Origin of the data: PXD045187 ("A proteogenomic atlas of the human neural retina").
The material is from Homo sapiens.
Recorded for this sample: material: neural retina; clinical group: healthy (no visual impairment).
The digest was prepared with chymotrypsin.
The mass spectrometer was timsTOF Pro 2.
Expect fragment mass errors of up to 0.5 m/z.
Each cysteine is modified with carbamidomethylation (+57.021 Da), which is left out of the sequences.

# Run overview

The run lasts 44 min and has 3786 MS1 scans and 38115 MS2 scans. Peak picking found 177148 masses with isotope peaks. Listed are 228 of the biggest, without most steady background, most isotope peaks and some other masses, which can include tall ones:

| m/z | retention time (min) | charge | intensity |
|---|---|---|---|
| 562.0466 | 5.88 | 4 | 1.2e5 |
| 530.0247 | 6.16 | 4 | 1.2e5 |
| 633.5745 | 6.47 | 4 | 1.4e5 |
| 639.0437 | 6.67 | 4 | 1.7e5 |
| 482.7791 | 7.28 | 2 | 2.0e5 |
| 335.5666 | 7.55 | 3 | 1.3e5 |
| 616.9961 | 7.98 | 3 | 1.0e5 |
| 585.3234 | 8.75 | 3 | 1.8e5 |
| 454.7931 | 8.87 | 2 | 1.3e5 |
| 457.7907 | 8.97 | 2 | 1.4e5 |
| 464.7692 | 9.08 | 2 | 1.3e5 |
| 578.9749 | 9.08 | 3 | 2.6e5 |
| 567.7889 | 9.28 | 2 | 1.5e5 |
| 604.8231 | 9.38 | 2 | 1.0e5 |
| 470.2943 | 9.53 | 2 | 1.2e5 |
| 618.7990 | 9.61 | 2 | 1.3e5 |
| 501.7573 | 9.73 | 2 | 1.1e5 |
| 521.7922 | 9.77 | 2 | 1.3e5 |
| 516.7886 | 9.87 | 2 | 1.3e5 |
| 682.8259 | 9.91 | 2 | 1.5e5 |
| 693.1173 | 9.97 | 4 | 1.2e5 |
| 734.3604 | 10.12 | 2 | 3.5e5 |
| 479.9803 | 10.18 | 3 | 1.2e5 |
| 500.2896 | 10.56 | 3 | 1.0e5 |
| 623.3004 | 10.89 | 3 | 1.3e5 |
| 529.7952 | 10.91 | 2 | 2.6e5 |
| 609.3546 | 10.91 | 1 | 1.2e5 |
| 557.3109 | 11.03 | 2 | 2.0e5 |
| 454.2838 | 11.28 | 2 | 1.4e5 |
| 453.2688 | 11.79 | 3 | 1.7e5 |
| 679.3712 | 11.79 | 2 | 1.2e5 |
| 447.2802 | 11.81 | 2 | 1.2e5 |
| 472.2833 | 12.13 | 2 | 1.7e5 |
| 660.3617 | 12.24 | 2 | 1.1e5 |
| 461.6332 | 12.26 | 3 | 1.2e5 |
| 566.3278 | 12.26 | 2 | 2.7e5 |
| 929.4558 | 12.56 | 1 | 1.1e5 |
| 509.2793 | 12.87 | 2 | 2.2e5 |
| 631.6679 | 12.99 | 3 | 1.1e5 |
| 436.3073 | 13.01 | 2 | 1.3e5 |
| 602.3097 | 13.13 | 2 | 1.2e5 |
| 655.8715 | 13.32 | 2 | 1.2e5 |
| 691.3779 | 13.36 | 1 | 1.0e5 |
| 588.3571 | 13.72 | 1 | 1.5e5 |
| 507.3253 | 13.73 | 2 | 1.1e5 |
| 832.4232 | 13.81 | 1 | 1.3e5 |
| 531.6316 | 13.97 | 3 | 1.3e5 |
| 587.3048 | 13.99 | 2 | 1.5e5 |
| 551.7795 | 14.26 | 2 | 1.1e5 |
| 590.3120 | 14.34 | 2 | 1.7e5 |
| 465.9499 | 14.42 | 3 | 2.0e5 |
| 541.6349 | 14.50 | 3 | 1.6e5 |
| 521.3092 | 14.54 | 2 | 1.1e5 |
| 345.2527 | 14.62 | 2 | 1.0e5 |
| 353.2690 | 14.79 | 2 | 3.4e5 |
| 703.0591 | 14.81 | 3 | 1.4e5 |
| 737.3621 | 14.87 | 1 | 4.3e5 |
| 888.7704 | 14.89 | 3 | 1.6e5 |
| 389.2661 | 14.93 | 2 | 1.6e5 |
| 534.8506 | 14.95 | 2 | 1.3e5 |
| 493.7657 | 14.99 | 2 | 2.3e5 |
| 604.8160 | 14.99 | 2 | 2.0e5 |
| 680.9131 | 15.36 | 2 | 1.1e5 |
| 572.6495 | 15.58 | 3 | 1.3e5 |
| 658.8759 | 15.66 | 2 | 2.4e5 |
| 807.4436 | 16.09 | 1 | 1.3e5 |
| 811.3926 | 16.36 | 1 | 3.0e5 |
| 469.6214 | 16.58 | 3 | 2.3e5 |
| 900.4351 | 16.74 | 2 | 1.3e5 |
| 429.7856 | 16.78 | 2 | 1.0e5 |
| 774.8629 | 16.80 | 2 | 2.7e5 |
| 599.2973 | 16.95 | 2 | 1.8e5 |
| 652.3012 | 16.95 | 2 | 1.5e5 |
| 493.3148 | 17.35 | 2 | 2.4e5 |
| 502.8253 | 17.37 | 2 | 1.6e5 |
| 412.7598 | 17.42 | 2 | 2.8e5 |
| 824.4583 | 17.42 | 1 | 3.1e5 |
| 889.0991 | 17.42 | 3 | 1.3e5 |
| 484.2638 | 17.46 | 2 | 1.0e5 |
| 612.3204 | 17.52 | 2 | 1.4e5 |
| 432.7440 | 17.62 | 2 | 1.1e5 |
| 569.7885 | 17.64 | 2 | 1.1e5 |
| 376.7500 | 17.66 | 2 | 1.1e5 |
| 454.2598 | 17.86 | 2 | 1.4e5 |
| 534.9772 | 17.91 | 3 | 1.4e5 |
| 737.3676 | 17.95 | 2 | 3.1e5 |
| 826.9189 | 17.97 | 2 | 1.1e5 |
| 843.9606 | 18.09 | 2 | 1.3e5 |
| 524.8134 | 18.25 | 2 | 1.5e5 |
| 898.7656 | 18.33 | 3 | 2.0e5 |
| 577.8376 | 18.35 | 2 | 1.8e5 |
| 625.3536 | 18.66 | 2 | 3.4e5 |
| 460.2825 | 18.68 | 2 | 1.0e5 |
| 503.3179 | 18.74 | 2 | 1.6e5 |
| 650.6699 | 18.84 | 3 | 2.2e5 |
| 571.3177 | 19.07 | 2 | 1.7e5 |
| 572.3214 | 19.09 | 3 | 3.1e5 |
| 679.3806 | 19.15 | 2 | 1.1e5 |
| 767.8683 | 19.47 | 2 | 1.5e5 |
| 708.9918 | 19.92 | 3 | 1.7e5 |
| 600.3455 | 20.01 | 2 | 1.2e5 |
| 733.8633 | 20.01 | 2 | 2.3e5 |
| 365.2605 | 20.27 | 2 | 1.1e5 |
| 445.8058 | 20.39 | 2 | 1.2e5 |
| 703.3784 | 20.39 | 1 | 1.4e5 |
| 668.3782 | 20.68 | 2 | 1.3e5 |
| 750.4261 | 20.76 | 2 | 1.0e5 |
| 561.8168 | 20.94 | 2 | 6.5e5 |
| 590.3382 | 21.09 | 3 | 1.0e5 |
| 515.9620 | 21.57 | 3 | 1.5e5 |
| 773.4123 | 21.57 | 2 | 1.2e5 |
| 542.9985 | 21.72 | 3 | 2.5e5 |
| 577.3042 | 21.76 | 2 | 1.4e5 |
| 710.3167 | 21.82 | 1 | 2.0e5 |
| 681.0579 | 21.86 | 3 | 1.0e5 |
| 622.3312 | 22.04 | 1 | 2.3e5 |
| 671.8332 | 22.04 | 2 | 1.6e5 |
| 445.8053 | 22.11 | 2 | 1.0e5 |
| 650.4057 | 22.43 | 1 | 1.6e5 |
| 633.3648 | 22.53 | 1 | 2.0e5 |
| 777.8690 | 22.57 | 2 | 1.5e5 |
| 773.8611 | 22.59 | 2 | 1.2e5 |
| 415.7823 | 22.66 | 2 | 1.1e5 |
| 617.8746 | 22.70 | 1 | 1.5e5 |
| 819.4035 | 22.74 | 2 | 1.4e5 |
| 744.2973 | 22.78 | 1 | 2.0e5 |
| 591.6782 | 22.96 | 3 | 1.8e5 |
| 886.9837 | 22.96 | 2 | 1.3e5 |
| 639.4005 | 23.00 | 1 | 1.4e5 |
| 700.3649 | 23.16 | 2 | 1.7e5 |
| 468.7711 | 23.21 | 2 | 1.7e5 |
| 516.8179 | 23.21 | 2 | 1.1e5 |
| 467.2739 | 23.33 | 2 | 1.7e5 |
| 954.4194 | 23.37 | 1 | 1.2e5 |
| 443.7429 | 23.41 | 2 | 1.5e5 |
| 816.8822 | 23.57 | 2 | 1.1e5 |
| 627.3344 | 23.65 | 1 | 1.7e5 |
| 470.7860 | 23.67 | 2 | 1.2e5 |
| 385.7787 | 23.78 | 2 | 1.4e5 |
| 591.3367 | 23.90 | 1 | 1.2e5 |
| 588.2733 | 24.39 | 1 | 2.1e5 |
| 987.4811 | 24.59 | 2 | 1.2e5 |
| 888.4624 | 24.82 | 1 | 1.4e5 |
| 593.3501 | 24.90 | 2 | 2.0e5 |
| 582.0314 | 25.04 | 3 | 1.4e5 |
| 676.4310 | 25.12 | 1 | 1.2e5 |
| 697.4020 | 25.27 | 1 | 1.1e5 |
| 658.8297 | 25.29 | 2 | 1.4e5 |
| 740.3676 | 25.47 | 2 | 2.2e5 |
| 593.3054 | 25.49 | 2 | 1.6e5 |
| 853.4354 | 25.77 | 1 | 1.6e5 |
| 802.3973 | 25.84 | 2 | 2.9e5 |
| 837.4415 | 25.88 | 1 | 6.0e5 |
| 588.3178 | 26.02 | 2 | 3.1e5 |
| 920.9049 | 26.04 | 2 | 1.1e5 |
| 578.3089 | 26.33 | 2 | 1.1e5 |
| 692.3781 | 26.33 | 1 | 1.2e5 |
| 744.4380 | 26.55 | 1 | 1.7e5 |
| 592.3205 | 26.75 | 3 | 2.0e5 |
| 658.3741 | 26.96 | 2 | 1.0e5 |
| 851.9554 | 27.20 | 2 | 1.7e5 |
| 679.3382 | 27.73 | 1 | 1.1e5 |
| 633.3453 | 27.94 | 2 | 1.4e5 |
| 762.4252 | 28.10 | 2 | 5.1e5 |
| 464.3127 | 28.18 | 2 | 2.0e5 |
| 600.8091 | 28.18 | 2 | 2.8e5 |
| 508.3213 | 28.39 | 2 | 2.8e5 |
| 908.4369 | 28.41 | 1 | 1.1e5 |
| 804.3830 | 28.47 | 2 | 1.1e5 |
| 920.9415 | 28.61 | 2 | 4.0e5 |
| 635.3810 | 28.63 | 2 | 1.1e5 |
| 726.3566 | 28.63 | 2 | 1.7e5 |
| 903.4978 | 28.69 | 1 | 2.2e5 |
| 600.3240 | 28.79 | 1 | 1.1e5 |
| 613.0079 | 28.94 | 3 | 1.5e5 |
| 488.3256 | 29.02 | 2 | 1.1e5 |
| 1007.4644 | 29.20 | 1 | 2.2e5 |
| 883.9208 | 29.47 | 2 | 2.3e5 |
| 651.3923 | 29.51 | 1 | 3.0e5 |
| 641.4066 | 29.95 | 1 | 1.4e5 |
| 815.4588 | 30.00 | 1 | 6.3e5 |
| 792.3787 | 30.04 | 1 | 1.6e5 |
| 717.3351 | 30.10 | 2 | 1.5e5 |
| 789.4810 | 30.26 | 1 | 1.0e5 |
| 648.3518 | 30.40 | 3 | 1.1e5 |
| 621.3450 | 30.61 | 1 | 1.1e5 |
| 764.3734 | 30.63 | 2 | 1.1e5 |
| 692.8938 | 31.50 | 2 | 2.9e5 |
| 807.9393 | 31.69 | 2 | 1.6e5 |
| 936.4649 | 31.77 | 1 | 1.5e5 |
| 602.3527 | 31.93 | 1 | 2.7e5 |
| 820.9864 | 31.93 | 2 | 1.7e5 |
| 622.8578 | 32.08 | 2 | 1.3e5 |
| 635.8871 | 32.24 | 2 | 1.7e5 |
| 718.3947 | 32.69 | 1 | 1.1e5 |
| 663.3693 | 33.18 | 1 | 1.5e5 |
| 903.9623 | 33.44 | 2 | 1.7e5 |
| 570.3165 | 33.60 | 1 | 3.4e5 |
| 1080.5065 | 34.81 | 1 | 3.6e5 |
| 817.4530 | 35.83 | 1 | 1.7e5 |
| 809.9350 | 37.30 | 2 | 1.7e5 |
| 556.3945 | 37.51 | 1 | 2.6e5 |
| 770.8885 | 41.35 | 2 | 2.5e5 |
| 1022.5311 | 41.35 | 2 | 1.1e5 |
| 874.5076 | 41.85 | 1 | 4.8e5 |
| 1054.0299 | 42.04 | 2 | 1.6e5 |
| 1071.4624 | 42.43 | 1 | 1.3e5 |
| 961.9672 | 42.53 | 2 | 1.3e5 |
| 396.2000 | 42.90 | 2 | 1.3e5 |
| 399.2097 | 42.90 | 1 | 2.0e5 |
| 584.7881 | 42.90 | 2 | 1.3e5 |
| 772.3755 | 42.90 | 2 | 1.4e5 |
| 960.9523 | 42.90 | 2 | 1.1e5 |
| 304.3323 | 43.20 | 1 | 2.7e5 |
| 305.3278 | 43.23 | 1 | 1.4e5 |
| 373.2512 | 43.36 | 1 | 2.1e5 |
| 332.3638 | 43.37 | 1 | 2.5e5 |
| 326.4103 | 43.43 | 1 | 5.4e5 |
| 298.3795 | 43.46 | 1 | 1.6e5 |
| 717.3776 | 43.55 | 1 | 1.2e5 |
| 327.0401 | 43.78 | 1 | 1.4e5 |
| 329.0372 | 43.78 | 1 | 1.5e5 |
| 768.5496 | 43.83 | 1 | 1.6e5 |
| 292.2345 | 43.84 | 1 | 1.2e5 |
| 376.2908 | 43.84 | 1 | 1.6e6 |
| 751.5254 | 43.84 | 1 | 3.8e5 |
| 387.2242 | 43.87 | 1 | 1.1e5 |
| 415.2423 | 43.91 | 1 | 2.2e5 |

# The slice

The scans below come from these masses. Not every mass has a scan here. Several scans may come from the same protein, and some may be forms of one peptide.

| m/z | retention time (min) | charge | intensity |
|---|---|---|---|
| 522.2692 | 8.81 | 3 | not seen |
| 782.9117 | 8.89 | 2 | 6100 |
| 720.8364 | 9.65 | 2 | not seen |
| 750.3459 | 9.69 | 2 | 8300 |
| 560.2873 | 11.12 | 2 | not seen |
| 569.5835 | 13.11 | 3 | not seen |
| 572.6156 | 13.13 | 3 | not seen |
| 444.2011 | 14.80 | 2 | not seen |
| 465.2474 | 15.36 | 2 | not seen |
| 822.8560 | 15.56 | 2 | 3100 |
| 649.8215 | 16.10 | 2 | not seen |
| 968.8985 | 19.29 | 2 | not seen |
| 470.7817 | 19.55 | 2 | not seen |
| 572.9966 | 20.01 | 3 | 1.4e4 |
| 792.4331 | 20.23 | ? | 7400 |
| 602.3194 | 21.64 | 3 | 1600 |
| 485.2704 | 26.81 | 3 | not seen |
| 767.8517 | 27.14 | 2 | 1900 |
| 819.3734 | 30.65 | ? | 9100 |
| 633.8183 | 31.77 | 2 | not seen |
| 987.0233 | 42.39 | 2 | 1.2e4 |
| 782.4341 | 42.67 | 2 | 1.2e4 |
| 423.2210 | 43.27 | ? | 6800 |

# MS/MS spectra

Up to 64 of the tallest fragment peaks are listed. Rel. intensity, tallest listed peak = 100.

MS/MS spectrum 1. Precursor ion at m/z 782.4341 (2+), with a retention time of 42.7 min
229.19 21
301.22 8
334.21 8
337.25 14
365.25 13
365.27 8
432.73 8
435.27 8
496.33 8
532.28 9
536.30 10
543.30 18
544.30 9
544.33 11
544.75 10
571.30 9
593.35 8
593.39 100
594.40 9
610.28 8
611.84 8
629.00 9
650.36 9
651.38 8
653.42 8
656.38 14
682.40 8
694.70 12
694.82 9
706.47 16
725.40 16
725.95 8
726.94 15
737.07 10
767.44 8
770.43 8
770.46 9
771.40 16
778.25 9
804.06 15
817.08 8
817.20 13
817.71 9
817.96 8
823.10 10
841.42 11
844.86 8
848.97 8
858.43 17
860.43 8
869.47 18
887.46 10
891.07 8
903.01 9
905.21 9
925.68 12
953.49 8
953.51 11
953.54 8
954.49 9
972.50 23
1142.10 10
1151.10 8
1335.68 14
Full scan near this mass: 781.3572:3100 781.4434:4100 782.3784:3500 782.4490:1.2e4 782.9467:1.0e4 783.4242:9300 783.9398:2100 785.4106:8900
Peak labels: 229.19 is y2, 496.33 is y5, 543.30 is b5, 593.39 is y6, 594.40 is y6 M+1, 656.38 is b6, 706.47 is y7, 771.40 is b7, 841.42 is b8-NH3, 858.43 is b8, 953.51 is b9-H2O, 1335.68 is b13
Sequences that fit:
1. LSDNLLDSIPGPLPL, probability 0.99
From: Opticin (OPTC, Q9UBM4)

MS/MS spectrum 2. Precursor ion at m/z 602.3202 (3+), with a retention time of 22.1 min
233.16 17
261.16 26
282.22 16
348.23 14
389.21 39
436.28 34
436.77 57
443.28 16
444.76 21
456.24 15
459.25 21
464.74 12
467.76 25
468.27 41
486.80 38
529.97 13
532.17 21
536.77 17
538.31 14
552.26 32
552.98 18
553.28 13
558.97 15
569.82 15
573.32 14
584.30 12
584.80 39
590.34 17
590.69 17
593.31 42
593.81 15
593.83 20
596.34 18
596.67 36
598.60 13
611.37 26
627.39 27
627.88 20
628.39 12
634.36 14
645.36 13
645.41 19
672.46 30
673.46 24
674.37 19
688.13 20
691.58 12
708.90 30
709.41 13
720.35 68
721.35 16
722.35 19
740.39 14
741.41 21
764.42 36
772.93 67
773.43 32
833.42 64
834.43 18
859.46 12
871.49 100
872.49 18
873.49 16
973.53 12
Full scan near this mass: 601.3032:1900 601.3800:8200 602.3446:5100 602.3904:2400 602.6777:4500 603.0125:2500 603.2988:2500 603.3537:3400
Peak labels: 233.16 is a2, 261.16 is y2 or b2, 389.21 is y3 or b3, 436.28 is y7^2+, 467.76 is b8^2+, 486.80 is y8^2+, 552.26 is b4, 596.67 is precursor-H2O^3+, 627.39 is y11^2+ or y5-H2O, 645.41 is y5, 708.90 is y12^2+ or b12^2+, 720.35 is b6, 721.35 is b6 M+1, 772.93 is y13^2+ or b13^2+, 833.42 is b7, 834.43 is b7 M+1, 871.49 is y7, 872.49 is y7 M+1
Sequences that fit:
1. PYQYPALTPEQKKEL, probability 0.99
From: Fructose-bisphosphate aldolase A (ALDOA, P04075)

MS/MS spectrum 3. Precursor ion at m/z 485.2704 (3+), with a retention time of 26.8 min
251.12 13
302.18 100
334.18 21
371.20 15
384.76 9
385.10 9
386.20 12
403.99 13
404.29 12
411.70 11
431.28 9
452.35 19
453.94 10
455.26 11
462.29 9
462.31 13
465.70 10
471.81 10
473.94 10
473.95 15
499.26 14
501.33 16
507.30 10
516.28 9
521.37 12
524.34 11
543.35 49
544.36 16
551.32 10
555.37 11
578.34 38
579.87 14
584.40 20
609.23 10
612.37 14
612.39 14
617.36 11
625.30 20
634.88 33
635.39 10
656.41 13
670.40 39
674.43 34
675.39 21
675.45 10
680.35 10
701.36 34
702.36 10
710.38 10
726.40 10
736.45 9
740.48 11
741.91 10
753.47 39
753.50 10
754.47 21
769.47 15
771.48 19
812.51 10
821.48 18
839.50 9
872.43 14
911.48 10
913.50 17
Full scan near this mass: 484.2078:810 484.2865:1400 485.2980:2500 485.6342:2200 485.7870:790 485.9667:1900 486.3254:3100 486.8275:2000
Peak labels: 302.18 is y2, 521.37 is y8^2+, 524.34 is b5-NH3, 543.35 is y4, 544.36 is y4 M+1, 578.34 is y9^2+, 625.30 is b11^2+, 634.88 is y10^2+, 656.41 is y5, 670.40 is y11^2+, 701.36 is b6, 702.36 is b6 M+1, 753.47 is y6, 911.48 is b8, 913.50 is y7
Sequences that fit:
1. NAINKCPLLKPW, probability 0.99
From: Fructose-bisphosphate aldolase A (ALDOA, P04075)

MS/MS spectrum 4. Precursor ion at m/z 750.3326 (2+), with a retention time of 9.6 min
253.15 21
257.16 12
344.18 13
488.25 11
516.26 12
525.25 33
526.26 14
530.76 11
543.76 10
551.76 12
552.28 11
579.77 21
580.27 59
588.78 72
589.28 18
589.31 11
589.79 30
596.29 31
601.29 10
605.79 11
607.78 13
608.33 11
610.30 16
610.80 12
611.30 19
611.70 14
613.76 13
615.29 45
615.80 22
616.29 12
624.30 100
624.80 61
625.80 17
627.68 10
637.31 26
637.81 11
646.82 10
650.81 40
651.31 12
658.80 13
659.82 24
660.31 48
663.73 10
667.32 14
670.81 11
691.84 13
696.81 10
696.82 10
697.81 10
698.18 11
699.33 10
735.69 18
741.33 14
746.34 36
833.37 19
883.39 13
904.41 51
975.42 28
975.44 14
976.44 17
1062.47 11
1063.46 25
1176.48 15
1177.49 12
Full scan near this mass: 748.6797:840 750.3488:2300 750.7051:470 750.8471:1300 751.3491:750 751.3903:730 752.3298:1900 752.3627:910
Peak labels: 253.15 is y2, 488.25 is b5, 525.25 is y6, 526.26 is y6 M+1, 588.78 is b13^2+, 589.28 is a6, 596.29 is y7, 624.30 is b14^2+, 667.32 is y8, 741.33 is precursor-H2O^2+, 746.34 is b7, 833.37 is b8, 883.39 is y10, 904.41 is b9, 975.42 is b10, 1062.47 is b11, 1176.48 is b13, 1177.49 is b13 M+1
Sequences that fit:
1. GSSQKEESAASGGAAY, probability 0.99
From: Thyroid hormone receptor-associated protein 3 (THRAP3, Q9Y2W1)

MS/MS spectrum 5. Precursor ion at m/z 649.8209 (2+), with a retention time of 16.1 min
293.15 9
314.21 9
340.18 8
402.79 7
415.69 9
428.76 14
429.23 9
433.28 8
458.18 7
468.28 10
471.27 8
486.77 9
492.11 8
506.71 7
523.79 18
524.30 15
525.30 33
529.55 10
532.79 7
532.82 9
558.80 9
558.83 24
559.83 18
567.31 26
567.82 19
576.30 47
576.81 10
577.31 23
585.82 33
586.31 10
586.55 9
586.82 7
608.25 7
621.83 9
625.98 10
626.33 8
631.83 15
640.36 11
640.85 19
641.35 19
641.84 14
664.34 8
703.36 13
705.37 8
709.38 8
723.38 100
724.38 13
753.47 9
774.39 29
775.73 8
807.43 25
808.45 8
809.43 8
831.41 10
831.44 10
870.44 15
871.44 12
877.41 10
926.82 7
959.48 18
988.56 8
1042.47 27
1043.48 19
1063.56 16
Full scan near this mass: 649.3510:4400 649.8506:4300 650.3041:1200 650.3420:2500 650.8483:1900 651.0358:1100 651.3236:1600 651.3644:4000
Peak labels: 314.21 is b4, 340.18 is y3, 429.23 is b5, 468.28 is y4, 525.30 is y5, 576.30 is b6, 585.82 is y11^2+, 608.25 is y6-H2O, 626.33 is y6, 640.85 is precursor-H2O^2+, 705.37 is y7-H2O, 723.38 is y7, 724.38 is y7 M+1, 774.39 is b8, 831.44 is b9, 870.44 is y8, 959.48 is b10, 1042.47 is y10, 1043.48 is y10 M+1
Sequences that fit:
1. GAKGDFPTGKSSF, probability 0.99
From: Thyroid hormone receptor-associated protein 3 (THRAP3, Q9Y2W1)

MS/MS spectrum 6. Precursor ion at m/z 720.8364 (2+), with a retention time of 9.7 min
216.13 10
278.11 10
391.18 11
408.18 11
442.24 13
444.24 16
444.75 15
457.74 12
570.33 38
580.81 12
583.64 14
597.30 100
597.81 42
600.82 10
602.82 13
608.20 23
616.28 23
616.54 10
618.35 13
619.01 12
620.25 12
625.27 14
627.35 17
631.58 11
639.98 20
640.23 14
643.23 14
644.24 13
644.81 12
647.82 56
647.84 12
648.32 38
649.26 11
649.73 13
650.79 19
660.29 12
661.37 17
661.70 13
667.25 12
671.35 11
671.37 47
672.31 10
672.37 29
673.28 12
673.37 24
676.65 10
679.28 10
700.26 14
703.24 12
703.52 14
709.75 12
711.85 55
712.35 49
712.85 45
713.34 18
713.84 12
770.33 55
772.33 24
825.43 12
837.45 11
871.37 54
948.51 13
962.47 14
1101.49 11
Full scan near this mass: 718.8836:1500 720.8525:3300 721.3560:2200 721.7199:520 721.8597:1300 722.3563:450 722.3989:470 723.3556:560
Peak labels: 391.18 is y3-NH3, 408.18 is y3, 570.33 is b5, 597.30 is b11^2+, 616.28 is y5, 647.82 is b12^2+ or y12-H2O^2+, 671.37 is b6, 672.31 is b6 M+1, 673.28 is y6, 711.85 is precursor-H2O^2+, 770.33 is y7, 825.43 is b8, 871.37 is y8, 962.47 is b9, 1101.49 is y10
Sequences that fit:
1. KPNMVTPGHACTQ, probability 0.98
From: Fructose-bisphosphate aldolase A (ALDOA, P04075)

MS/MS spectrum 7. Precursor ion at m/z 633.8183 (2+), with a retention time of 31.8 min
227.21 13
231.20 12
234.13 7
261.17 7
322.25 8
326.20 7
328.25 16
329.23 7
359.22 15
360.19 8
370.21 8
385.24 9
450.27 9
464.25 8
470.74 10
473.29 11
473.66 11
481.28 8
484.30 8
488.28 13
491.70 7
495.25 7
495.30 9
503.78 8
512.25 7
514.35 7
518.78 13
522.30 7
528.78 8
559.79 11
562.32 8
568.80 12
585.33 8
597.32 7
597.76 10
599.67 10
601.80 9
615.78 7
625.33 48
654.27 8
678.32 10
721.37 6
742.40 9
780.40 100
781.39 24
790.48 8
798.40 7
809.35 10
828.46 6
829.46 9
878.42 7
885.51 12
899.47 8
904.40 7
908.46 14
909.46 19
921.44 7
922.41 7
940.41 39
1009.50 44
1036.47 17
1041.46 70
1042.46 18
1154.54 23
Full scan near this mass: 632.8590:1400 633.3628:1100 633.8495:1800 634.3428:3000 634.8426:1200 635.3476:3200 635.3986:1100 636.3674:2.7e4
Peak labels: nothing assigned
Sequences that fit: unidentified

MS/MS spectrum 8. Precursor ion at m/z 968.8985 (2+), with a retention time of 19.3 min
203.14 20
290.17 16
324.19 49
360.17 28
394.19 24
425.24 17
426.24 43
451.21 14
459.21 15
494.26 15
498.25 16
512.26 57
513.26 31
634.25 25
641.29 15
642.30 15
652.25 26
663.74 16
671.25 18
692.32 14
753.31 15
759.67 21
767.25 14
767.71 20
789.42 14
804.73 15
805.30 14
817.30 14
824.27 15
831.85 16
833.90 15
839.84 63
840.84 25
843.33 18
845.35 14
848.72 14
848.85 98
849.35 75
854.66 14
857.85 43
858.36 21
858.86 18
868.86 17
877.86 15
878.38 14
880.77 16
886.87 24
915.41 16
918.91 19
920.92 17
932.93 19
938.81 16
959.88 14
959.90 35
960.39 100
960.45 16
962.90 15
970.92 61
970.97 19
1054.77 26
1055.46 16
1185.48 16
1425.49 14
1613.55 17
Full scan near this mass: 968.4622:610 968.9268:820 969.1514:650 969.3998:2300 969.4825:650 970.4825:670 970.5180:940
Peak labels: 324.19 is y3, 394.19 is b3, 425.24 is y4, 494.26 is y5-H2O, 512.26 is y5, 634.25 is b5-H2O, 641.29 is y6, 652.25 is b5, 753.31 is b6, 857.85 is b14^2+, 960.39 is precursor-H2O^2+, 1055.46 is y9, 1425.49 is b11, 1613.55 is b13
Sequences that fit:
1. EYTEETEEREESTTGF, probability 0.99
From: Thyroid hormone receptor-associated protein 3 (THRAP3, Q9Y2W1)

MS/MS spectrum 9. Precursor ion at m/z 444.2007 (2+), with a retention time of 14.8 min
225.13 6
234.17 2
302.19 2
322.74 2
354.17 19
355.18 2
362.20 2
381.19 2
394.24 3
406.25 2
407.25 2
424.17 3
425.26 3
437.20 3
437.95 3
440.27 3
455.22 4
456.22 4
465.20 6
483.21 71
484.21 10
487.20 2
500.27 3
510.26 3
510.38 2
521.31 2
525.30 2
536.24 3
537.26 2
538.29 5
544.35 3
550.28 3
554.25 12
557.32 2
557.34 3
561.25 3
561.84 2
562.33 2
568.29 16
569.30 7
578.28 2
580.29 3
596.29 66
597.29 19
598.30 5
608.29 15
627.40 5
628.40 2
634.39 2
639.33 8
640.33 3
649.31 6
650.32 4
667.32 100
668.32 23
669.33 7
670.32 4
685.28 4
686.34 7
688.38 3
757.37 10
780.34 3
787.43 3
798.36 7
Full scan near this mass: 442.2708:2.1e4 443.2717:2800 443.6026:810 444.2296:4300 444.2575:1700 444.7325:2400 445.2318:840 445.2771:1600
Peak labels: 225.13 is b2, 354.17 is b3, 355.18 is b3 M+1, 465.20 is b4-H2O, 483.21 is b4, 484.21 is b4 M+1, 568.29 is a5, 578.28 is b5-H2O, 596.29 is b5, 597.29 is b5 M+1, 639.33 is a6, 649.31 is b6-H2O, 667.32 is b6, 668.32 is b6 M+1, 780.34 is b7-H2O, 798.36 is b7
Sequences that fit:
1. SHEEIAMA, probability 0.99
From: Fructose-bisphosphate aldolase A (ALDOA, P04075)

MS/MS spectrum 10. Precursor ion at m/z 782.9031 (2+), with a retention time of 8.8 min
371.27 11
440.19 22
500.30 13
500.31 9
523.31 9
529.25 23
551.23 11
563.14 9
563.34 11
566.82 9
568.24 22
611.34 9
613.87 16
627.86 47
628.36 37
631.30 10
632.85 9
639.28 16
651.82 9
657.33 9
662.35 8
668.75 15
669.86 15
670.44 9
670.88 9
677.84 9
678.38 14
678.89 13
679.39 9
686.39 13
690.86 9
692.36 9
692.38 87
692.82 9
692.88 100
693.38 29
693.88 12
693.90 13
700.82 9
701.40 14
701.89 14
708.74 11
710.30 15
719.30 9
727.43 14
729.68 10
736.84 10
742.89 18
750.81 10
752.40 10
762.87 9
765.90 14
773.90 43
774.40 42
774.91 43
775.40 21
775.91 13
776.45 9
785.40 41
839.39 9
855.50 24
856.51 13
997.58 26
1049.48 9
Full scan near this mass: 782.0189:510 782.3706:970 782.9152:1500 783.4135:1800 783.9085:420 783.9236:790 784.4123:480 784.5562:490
Peak labels: 371.27 is b4, 440.19 is y3, 500.30 is b5, 551.23 is y4-NH3, 568.24 is y4, 627.86 is b12^2+, 639.28 is y5, 710.30 is y6, 727.43 is b7, 773.90 is precursor-H2O^2+, 855.50 is b8, 856.51 is b8 M+1, 997.58 is b10
Sequences that fit:
1. GGKKENLKAAQEEY, probability 0.99
From: Fructose-bisphosphate aldolase A (ALDOA, P04075)

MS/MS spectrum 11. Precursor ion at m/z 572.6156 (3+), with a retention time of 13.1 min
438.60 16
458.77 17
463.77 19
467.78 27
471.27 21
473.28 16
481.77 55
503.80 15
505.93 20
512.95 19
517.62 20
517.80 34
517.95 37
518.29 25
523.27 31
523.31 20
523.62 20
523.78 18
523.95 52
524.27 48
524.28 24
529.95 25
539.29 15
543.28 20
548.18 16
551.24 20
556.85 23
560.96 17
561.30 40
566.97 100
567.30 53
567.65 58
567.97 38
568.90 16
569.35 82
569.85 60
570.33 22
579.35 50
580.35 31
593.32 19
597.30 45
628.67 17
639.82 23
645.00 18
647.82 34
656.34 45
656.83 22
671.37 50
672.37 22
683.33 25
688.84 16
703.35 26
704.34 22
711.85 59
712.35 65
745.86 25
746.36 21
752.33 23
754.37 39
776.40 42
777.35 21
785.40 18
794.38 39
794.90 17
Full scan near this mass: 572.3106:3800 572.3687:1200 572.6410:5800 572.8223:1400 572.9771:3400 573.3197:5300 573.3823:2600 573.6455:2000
Relative to scan 6, this peptide measures about 275.17 Da heavier. Recurring here: that scan's b6 and b11^2+. Shifted by that mass: scan 6's y3 to 683.33 (y5 here).
Peak labels: 471.27 is b4, 481.77 is b9^2+, 523.27 is y4 or y9^2+, 566.97 is precursor-H2O^3+, 597.30 is b11^2+, 647.82 is b12^2+, 671.37 is b6, 672.37 is b6 M+1, 683.33 is y5, 688.84 is y12^2+, 711.85 is b13^2+, 745.86 is y13^2+, 754.37 is y6, 794.38 is y14^2+
Sequences that fit:
1. KPNMVTPGHACTQKF, probability 0.99
From: Fructose-bisphosphate aldolase A (ALDOA, P04075)

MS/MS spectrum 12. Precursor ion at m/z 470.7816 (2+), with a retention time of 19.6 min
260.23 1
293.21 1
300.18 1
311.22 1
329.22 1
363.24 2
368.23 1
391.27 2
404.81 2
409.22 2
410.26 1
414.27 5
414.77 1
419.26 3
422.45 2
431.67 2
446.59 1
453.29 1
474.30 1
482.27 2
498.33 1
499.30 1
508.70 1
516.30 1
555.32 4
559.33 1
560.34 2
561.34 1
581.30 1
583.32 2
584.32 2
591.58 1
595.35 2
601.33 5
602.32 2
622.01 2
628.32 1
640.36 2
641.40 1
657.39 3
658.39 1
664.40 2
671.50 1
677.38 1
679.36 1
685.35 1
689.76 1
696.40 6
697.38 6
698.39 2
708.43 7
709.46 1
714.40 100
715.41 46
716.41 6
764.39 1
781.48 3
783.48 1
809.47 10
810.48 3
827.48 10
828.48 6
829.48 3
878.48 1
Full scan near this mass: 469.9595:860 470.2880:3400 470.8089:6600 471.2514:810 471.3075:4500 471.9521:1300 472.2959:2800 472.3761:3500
Peak labels: nothing assigned
Sequences that fit: unassigned

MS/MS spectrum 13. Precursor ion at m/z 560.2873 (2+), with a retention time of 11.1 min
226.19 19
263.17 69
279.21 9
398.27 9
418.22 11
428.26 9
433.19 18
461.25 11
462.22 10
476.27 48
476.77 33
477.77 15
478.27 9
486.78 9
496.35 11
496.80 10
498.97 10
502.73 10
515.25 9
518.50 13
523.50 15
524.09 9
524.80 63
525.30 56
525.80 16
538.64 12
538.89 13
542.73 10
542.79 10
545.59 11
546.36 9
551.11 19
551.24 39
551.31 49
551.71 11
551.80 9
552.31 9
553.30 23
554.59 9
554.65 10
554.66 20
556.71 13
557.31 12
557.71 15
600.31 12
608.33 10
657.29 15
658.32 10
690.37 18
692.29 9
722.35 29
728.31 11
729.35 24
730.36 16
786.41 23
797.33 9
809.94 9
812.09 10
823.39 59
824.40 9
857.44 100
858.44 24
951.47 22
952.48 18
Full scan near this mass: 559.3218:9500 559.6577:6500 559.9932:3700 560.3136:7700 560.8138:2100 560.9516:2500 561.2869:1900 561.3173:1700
Peak labels: 263.17 is y2, 279.21 is b3-H2O, 398.27 is b4, 476.27 is y8^2+, 524.80 is y9^2+, 551.31 is precursor-H2O^2+, 600.31 is b6, 722.35 is y6, 729.35 is b7, 823.39 is y7, 824.40 is y7 M+1, 857.44 is b8, 858.44 is b8 M+1, 951.47 is y8
Sequences that fit:
1. APKTDSEKPF, probability 0.99
From: Thyroid hormone receptor-associated protein 3 (THRAP3, Q9Y2W1)

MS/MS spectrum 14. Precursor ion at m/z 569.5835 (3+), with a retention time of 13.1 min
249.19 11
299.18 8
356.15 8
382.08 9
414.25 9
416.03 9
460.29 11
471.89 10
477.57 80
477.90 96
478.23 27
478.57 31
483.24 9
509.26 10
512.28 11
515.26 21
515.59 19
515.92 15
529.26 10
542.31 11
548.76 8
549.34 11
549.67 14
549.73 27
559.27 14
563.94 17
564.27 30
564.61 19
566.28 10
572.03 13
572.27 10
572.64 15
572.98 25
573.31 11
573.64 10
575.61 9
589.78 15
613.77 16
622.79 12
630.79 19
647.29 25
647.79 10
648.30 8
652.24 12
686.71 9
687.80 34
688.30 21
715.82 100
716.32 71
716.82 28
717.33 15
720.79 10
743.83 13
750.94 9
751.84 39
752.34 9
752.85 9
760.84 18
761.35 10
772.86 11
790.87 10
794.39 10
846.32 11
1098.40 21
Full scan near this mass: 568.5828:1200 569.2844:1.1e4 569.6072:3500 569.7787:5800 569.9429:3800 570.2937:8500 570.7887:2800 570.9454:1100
Peak labels: 249.19 is a2, 414.25 is b3, 477.90 is y12^3+, 529.26 is b4, 589.78 is y10^2+, 647.29 is y11^2+, 687.80 is b12^2+, 715.82 is y12^2+, 751.84 is b13^2+
Sequences that fit:
1. YLHDDREGEGSDKW, probability 0.90
From: Thyroid hormone receptor-associated protein 3 (THRAP3, Q9Y2W1)

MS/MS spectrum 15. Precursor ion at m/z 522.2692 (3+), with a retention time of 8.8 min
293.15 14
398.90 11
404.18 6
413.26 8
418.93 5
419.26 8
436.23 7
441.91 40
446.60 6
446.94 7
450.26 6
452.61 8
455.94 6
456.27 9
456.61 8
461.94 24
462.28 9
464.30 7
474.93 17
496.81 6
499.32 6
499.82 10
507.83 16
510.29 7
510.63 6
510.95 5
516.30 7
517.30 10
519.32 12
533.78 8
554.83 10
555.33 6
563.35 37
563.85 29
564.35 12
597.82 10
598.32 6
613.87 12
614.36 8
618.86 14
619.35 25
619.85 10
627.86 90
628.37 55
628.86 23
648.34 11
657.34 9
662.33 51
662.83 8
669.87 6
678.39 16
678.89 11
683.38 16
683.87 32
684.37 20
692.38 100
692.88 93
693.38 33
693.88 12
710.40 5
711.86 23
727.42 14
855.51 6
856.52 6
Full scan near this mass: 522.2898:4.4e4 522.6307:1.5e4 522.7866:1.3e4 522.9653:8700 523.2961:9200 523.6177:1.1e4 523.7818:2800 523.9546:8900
Same neutral mass as scan 10, in a different charge state and at about the same time. The peaks in common include scan 10's b7, b8 and b12^2+.
Peak labels: 293.15 is y2-H2O, 441.91 is y11^3+, 499.32 is b10^2+, 563.35 is b11^2+, 597.82 is y10^2+, 614.36 is b6, 627.86 is b12^2+, 662.33 is y11^2+, 692.38 is b13^2+, 727.42 is b7, 855.51 is b8
Sequences that fit:
1. GGKKENLKAAQEEY, probability 0.99
From: Fructose-bisphosphate aldolase A (ALDOA, P04075)

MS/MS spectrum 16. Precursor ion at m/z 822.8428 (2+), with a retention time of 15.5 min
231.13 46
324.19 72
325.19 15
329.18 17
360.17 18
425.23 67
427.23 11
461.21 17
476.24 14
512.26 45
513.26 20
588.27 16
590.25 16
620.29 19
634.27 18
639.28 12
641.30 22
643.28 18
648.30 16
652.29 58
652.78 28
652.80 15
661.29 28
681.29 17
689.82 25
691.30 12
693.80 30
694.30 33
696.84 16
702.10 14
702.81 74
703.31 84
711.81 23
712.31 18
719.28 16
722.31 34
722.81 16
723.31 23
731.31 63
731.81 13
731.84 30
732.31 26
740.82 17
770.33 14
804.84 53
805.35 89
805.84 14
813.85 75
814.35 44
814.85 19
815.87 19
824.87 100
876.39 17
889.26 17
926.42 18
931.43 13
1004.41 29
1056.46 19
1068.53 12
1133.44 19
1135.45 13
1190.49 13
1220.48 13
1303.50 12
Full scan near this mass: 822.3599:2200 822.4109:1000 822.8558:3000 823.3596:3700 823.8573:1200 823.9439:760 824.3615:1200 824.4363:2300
Relative to scan 8, the neutral mass is about 292.11 Da lighter. The peaks in common include that scan's y3, y4, y5 and y6. Moved by the same mass, divided by the ion's charge: that scan's b5 to 360.17 (b3 here), b6 to 461.21 (b4 here), b11 to 1133.44 (b9 here), b14^2+ to 711.81 (b12^2+ here).
Peak labels: 231.13 is b2, 324.19 is y3, 360.17 is b3, 425.23 is y4, 461.21 is b4, 512.26 is y5, 513.26 is y5 M+1, 590.25 is b5, 641.30 is y6, 643.28 is y11^2+, 661.29 is b11^2+, 691.30 is a6, 711.81 is b12^2+, 719.28 is b6, 770.33 is y7, 813.85 is precursor-H2O^2+, 926.42 is y8, 1004.41 is b8, 1133.44 is b9, 1220.48 is b10, 1303.50 is b11-H2O
Sequences that fit:
1. TEETEEREESTTGF, probability 0.99
From: Thyroid hormone receptor-associated protein 3 (THRAP3, Q9Y2W1)

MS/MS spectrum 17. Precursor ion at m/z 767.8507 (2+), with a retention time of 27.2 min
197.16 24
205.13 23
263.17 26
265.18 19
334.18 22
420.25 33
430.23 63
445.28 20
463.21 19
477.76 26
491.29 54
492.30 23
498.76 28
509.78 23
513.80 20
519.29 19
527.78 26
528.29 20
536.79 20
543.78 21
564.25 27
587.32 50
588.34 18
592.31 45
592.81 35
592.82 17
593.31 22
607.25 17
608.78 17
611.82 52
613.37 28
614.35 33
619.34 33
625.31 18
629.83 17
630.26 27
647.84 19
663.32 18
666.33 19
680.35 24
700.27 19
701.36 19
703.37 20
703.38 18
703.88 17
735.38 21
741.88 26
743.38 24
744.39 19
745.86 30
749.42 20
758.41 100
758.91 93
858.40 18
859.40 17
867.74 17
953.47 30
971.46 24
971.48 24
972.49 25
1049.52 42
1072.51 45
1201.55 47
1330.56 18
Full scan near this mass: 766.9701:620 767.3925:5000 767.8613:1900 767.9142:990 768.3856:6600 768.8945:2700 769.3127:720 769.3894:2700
Peak labels: 205.13 is y1, 334.18 is y2, 463.21 is y3, 564.25 is y4, 614.35 is b5, 703.37 is y11^2+, 743.38 is b6, 758.41 is precursor-H2O^2+, 858.40 is b7, 953.47 is b8-H2O, 971.46 is b8, 1072.51 is b9, 1201.55 is b10, 1330.56 is b11
Sequences that fit:
1. EIRNTEDLTEEW, probability 0.99
From: Glia maturation factor beta (GMFB, P60983)

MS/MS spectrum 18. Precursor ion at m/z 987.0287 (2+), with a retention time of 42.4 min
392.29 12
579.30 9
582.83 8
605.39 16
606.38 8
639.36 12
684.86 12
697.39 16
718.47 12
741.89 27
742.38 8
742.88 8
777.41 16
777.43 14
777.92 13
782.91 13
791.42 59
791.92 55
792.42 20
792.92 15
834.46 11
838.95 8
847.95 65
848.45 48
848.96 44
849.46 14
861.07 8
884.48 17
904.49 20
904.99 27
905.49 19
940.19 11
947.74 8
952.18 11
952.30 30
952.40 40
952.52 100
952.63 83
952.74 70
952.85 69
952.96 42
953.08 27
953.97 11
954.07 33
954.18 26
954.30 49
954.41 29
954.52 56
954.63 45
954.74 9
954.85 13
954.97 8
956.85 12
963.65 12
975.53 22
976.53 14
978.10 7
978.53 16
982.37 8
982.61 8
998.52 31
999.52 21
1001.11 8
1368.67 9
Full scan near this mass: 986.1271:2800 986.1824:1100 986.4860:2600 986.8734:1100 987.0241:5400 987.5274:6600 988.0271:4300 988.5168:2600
Peak labels: 392.29 is y3, 605.39 is y6, 606.38 is y6 M+1, 684.86 is b12^2+, 718.47 is y7, 741.89 is b14^2+, 791.42 is b15^2+, 847.95 is b16^2+, 884.48 is b8, 904.49 is b17^2+, 975.53 is y9, 976.53 is y9 M+1, 978.10 is precursor-H2O^2+, 998.52 is b9, 999.52 is b9 M+1, 1368.67 is b12
Sequences that fit:
1. LLTADDRVNPCIGGVILF, probability 0.90
From: Fructose-bisphosphate aldolase A (ALDOA, P04075)

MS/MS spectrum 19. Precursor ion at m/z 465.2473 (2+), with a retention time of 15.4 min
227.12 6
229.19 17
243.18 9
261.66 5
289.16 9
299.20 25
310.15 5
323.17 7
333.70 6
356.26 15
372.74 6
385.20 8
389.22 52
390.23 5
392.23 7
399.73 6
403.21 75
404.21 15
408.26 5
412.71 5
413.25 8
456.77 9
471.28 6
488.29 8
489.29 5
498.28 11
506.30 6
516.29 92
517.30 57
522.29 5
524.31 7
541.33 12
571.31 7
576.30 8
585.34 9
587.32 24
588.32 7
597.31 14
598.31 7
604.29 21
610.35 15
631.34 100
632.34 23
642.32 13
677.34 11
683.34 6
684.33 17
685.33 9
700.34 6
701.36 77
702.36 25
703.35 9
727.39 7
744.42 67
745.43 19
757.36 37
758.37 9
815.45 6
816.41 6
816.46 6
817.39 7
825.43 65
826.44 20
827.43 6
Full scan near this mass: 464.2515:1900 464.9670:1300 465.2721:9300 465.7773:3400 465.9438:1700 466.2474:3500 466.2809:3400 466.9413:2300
Relative to scan 3, this peptide measures about 524.31 Da lighter. The peaks in common include scan 3's b6. Moved by the same mass, divided by the ion's charge: scan 3's y6 to 229.19 (y2 here), y7 to 389.22 (y3 here), y10^2+ to 372.74 (y6^2+ here), y11^2+ to 408.26 (y7^2+ here).
Peak labels: 229.19 is y2, 299.20 is b3, 372.74 is y6^2+, 385.20 is a4, 389.22 is y3, 390.23 is y3 M+1, 408.26 is y7^2+, 413.25 is b4, 517.30 is y4, 524.31 is b5-NH3, 541.33 is b5, 631.34 is y5, 632.34 is y5 M+1, 683.34 is b6-H2O, 684.33 is b6-NH3, 685.33 is b6-NH3 M+1, 701.36 is b6, 702.36 is b6 M+1, 727.39 is y6-NH3, 744.42 is y6, 745.43 is y6 M+1, 815.45 is y7
Sequences that fit:
1. NAINKCPL, probability 0.99
From: Fructose-bisphosphate aldolase A (ALDOA, P04075)

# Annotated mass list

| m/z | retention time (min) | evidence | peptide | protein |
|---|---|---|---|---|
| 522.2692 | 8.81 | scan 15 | GGKKENLKAAQEEY | ALDOA |
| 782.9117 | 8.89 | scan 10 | GGKKENLKAAQEEY | ALDOA |
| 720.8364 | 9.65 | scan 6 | KPNMVTPGHACTQ | ALDOA |
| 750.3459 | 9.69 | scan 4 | GSSQKEESAASGGAAY | THRAP3 |
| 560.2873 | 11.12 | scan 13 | APKTDSEKPF | THRAP3 |
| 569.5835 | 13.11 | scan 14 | YLHDDREGEGSDKW | THRAP3 |
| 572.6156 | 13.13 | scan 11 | KPNMVTPGHACTQKF | ALDOA |
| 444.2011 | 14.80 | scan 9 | SHEEIAMA | ALDOA |
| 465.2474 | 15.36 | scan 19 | NAINKCPL | ALDOA |
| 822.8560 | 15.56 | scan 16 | TEETEEREESTTGF | THRAP3 |
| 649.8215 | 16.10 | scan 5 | GAKGDFPTGKSSF | THRAP3 |
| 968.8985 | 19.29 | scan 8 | EYTEETEEREESTTGF | THRAP3 |
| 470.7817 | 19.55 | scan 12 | not assigned | - |
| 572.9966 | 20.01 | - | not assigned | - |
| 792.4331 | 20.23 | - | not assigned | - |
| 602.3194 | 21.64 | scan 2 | PYQYPALTPEQKKEL | ALDOA |
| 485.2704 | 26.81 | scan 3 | NAINKCPLLKPW | ALDOA |
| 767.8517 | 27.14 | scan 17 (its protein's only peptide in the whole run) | EIRNTEDLTEEW | GMFB (rests on one peptide) |
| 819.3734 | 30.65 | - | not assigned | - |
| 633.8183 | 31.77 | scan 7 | not assigned | - |
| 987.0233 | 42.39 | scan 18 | LLTADDRVNPCIGGVILF | ALDOA |
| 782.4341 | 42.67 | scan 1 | LSDNLLDSIPGPLPL | OPTC |
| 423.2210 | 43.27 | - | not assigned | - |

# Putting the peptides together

- Scans 2, 3, 6, 9, 10, 11, 15, 18 and 19: 8 peptides of Fructose-bisphosphate aldolase A (ALDOA, P04075). These scans cover residues 2-16, 63-80, 230-252, 285-296 and 315-328 of its 364 residues.
- Scans 4, 5, 8, 13, 14 and 16: 6 peptides of Thyroid hormone receptor-associated protein 3 (THRAP3, Q9Y2W1). These scans cover residues 329-344, 394-403, 549-561, 794-809 and 881-894 of its 955 residues.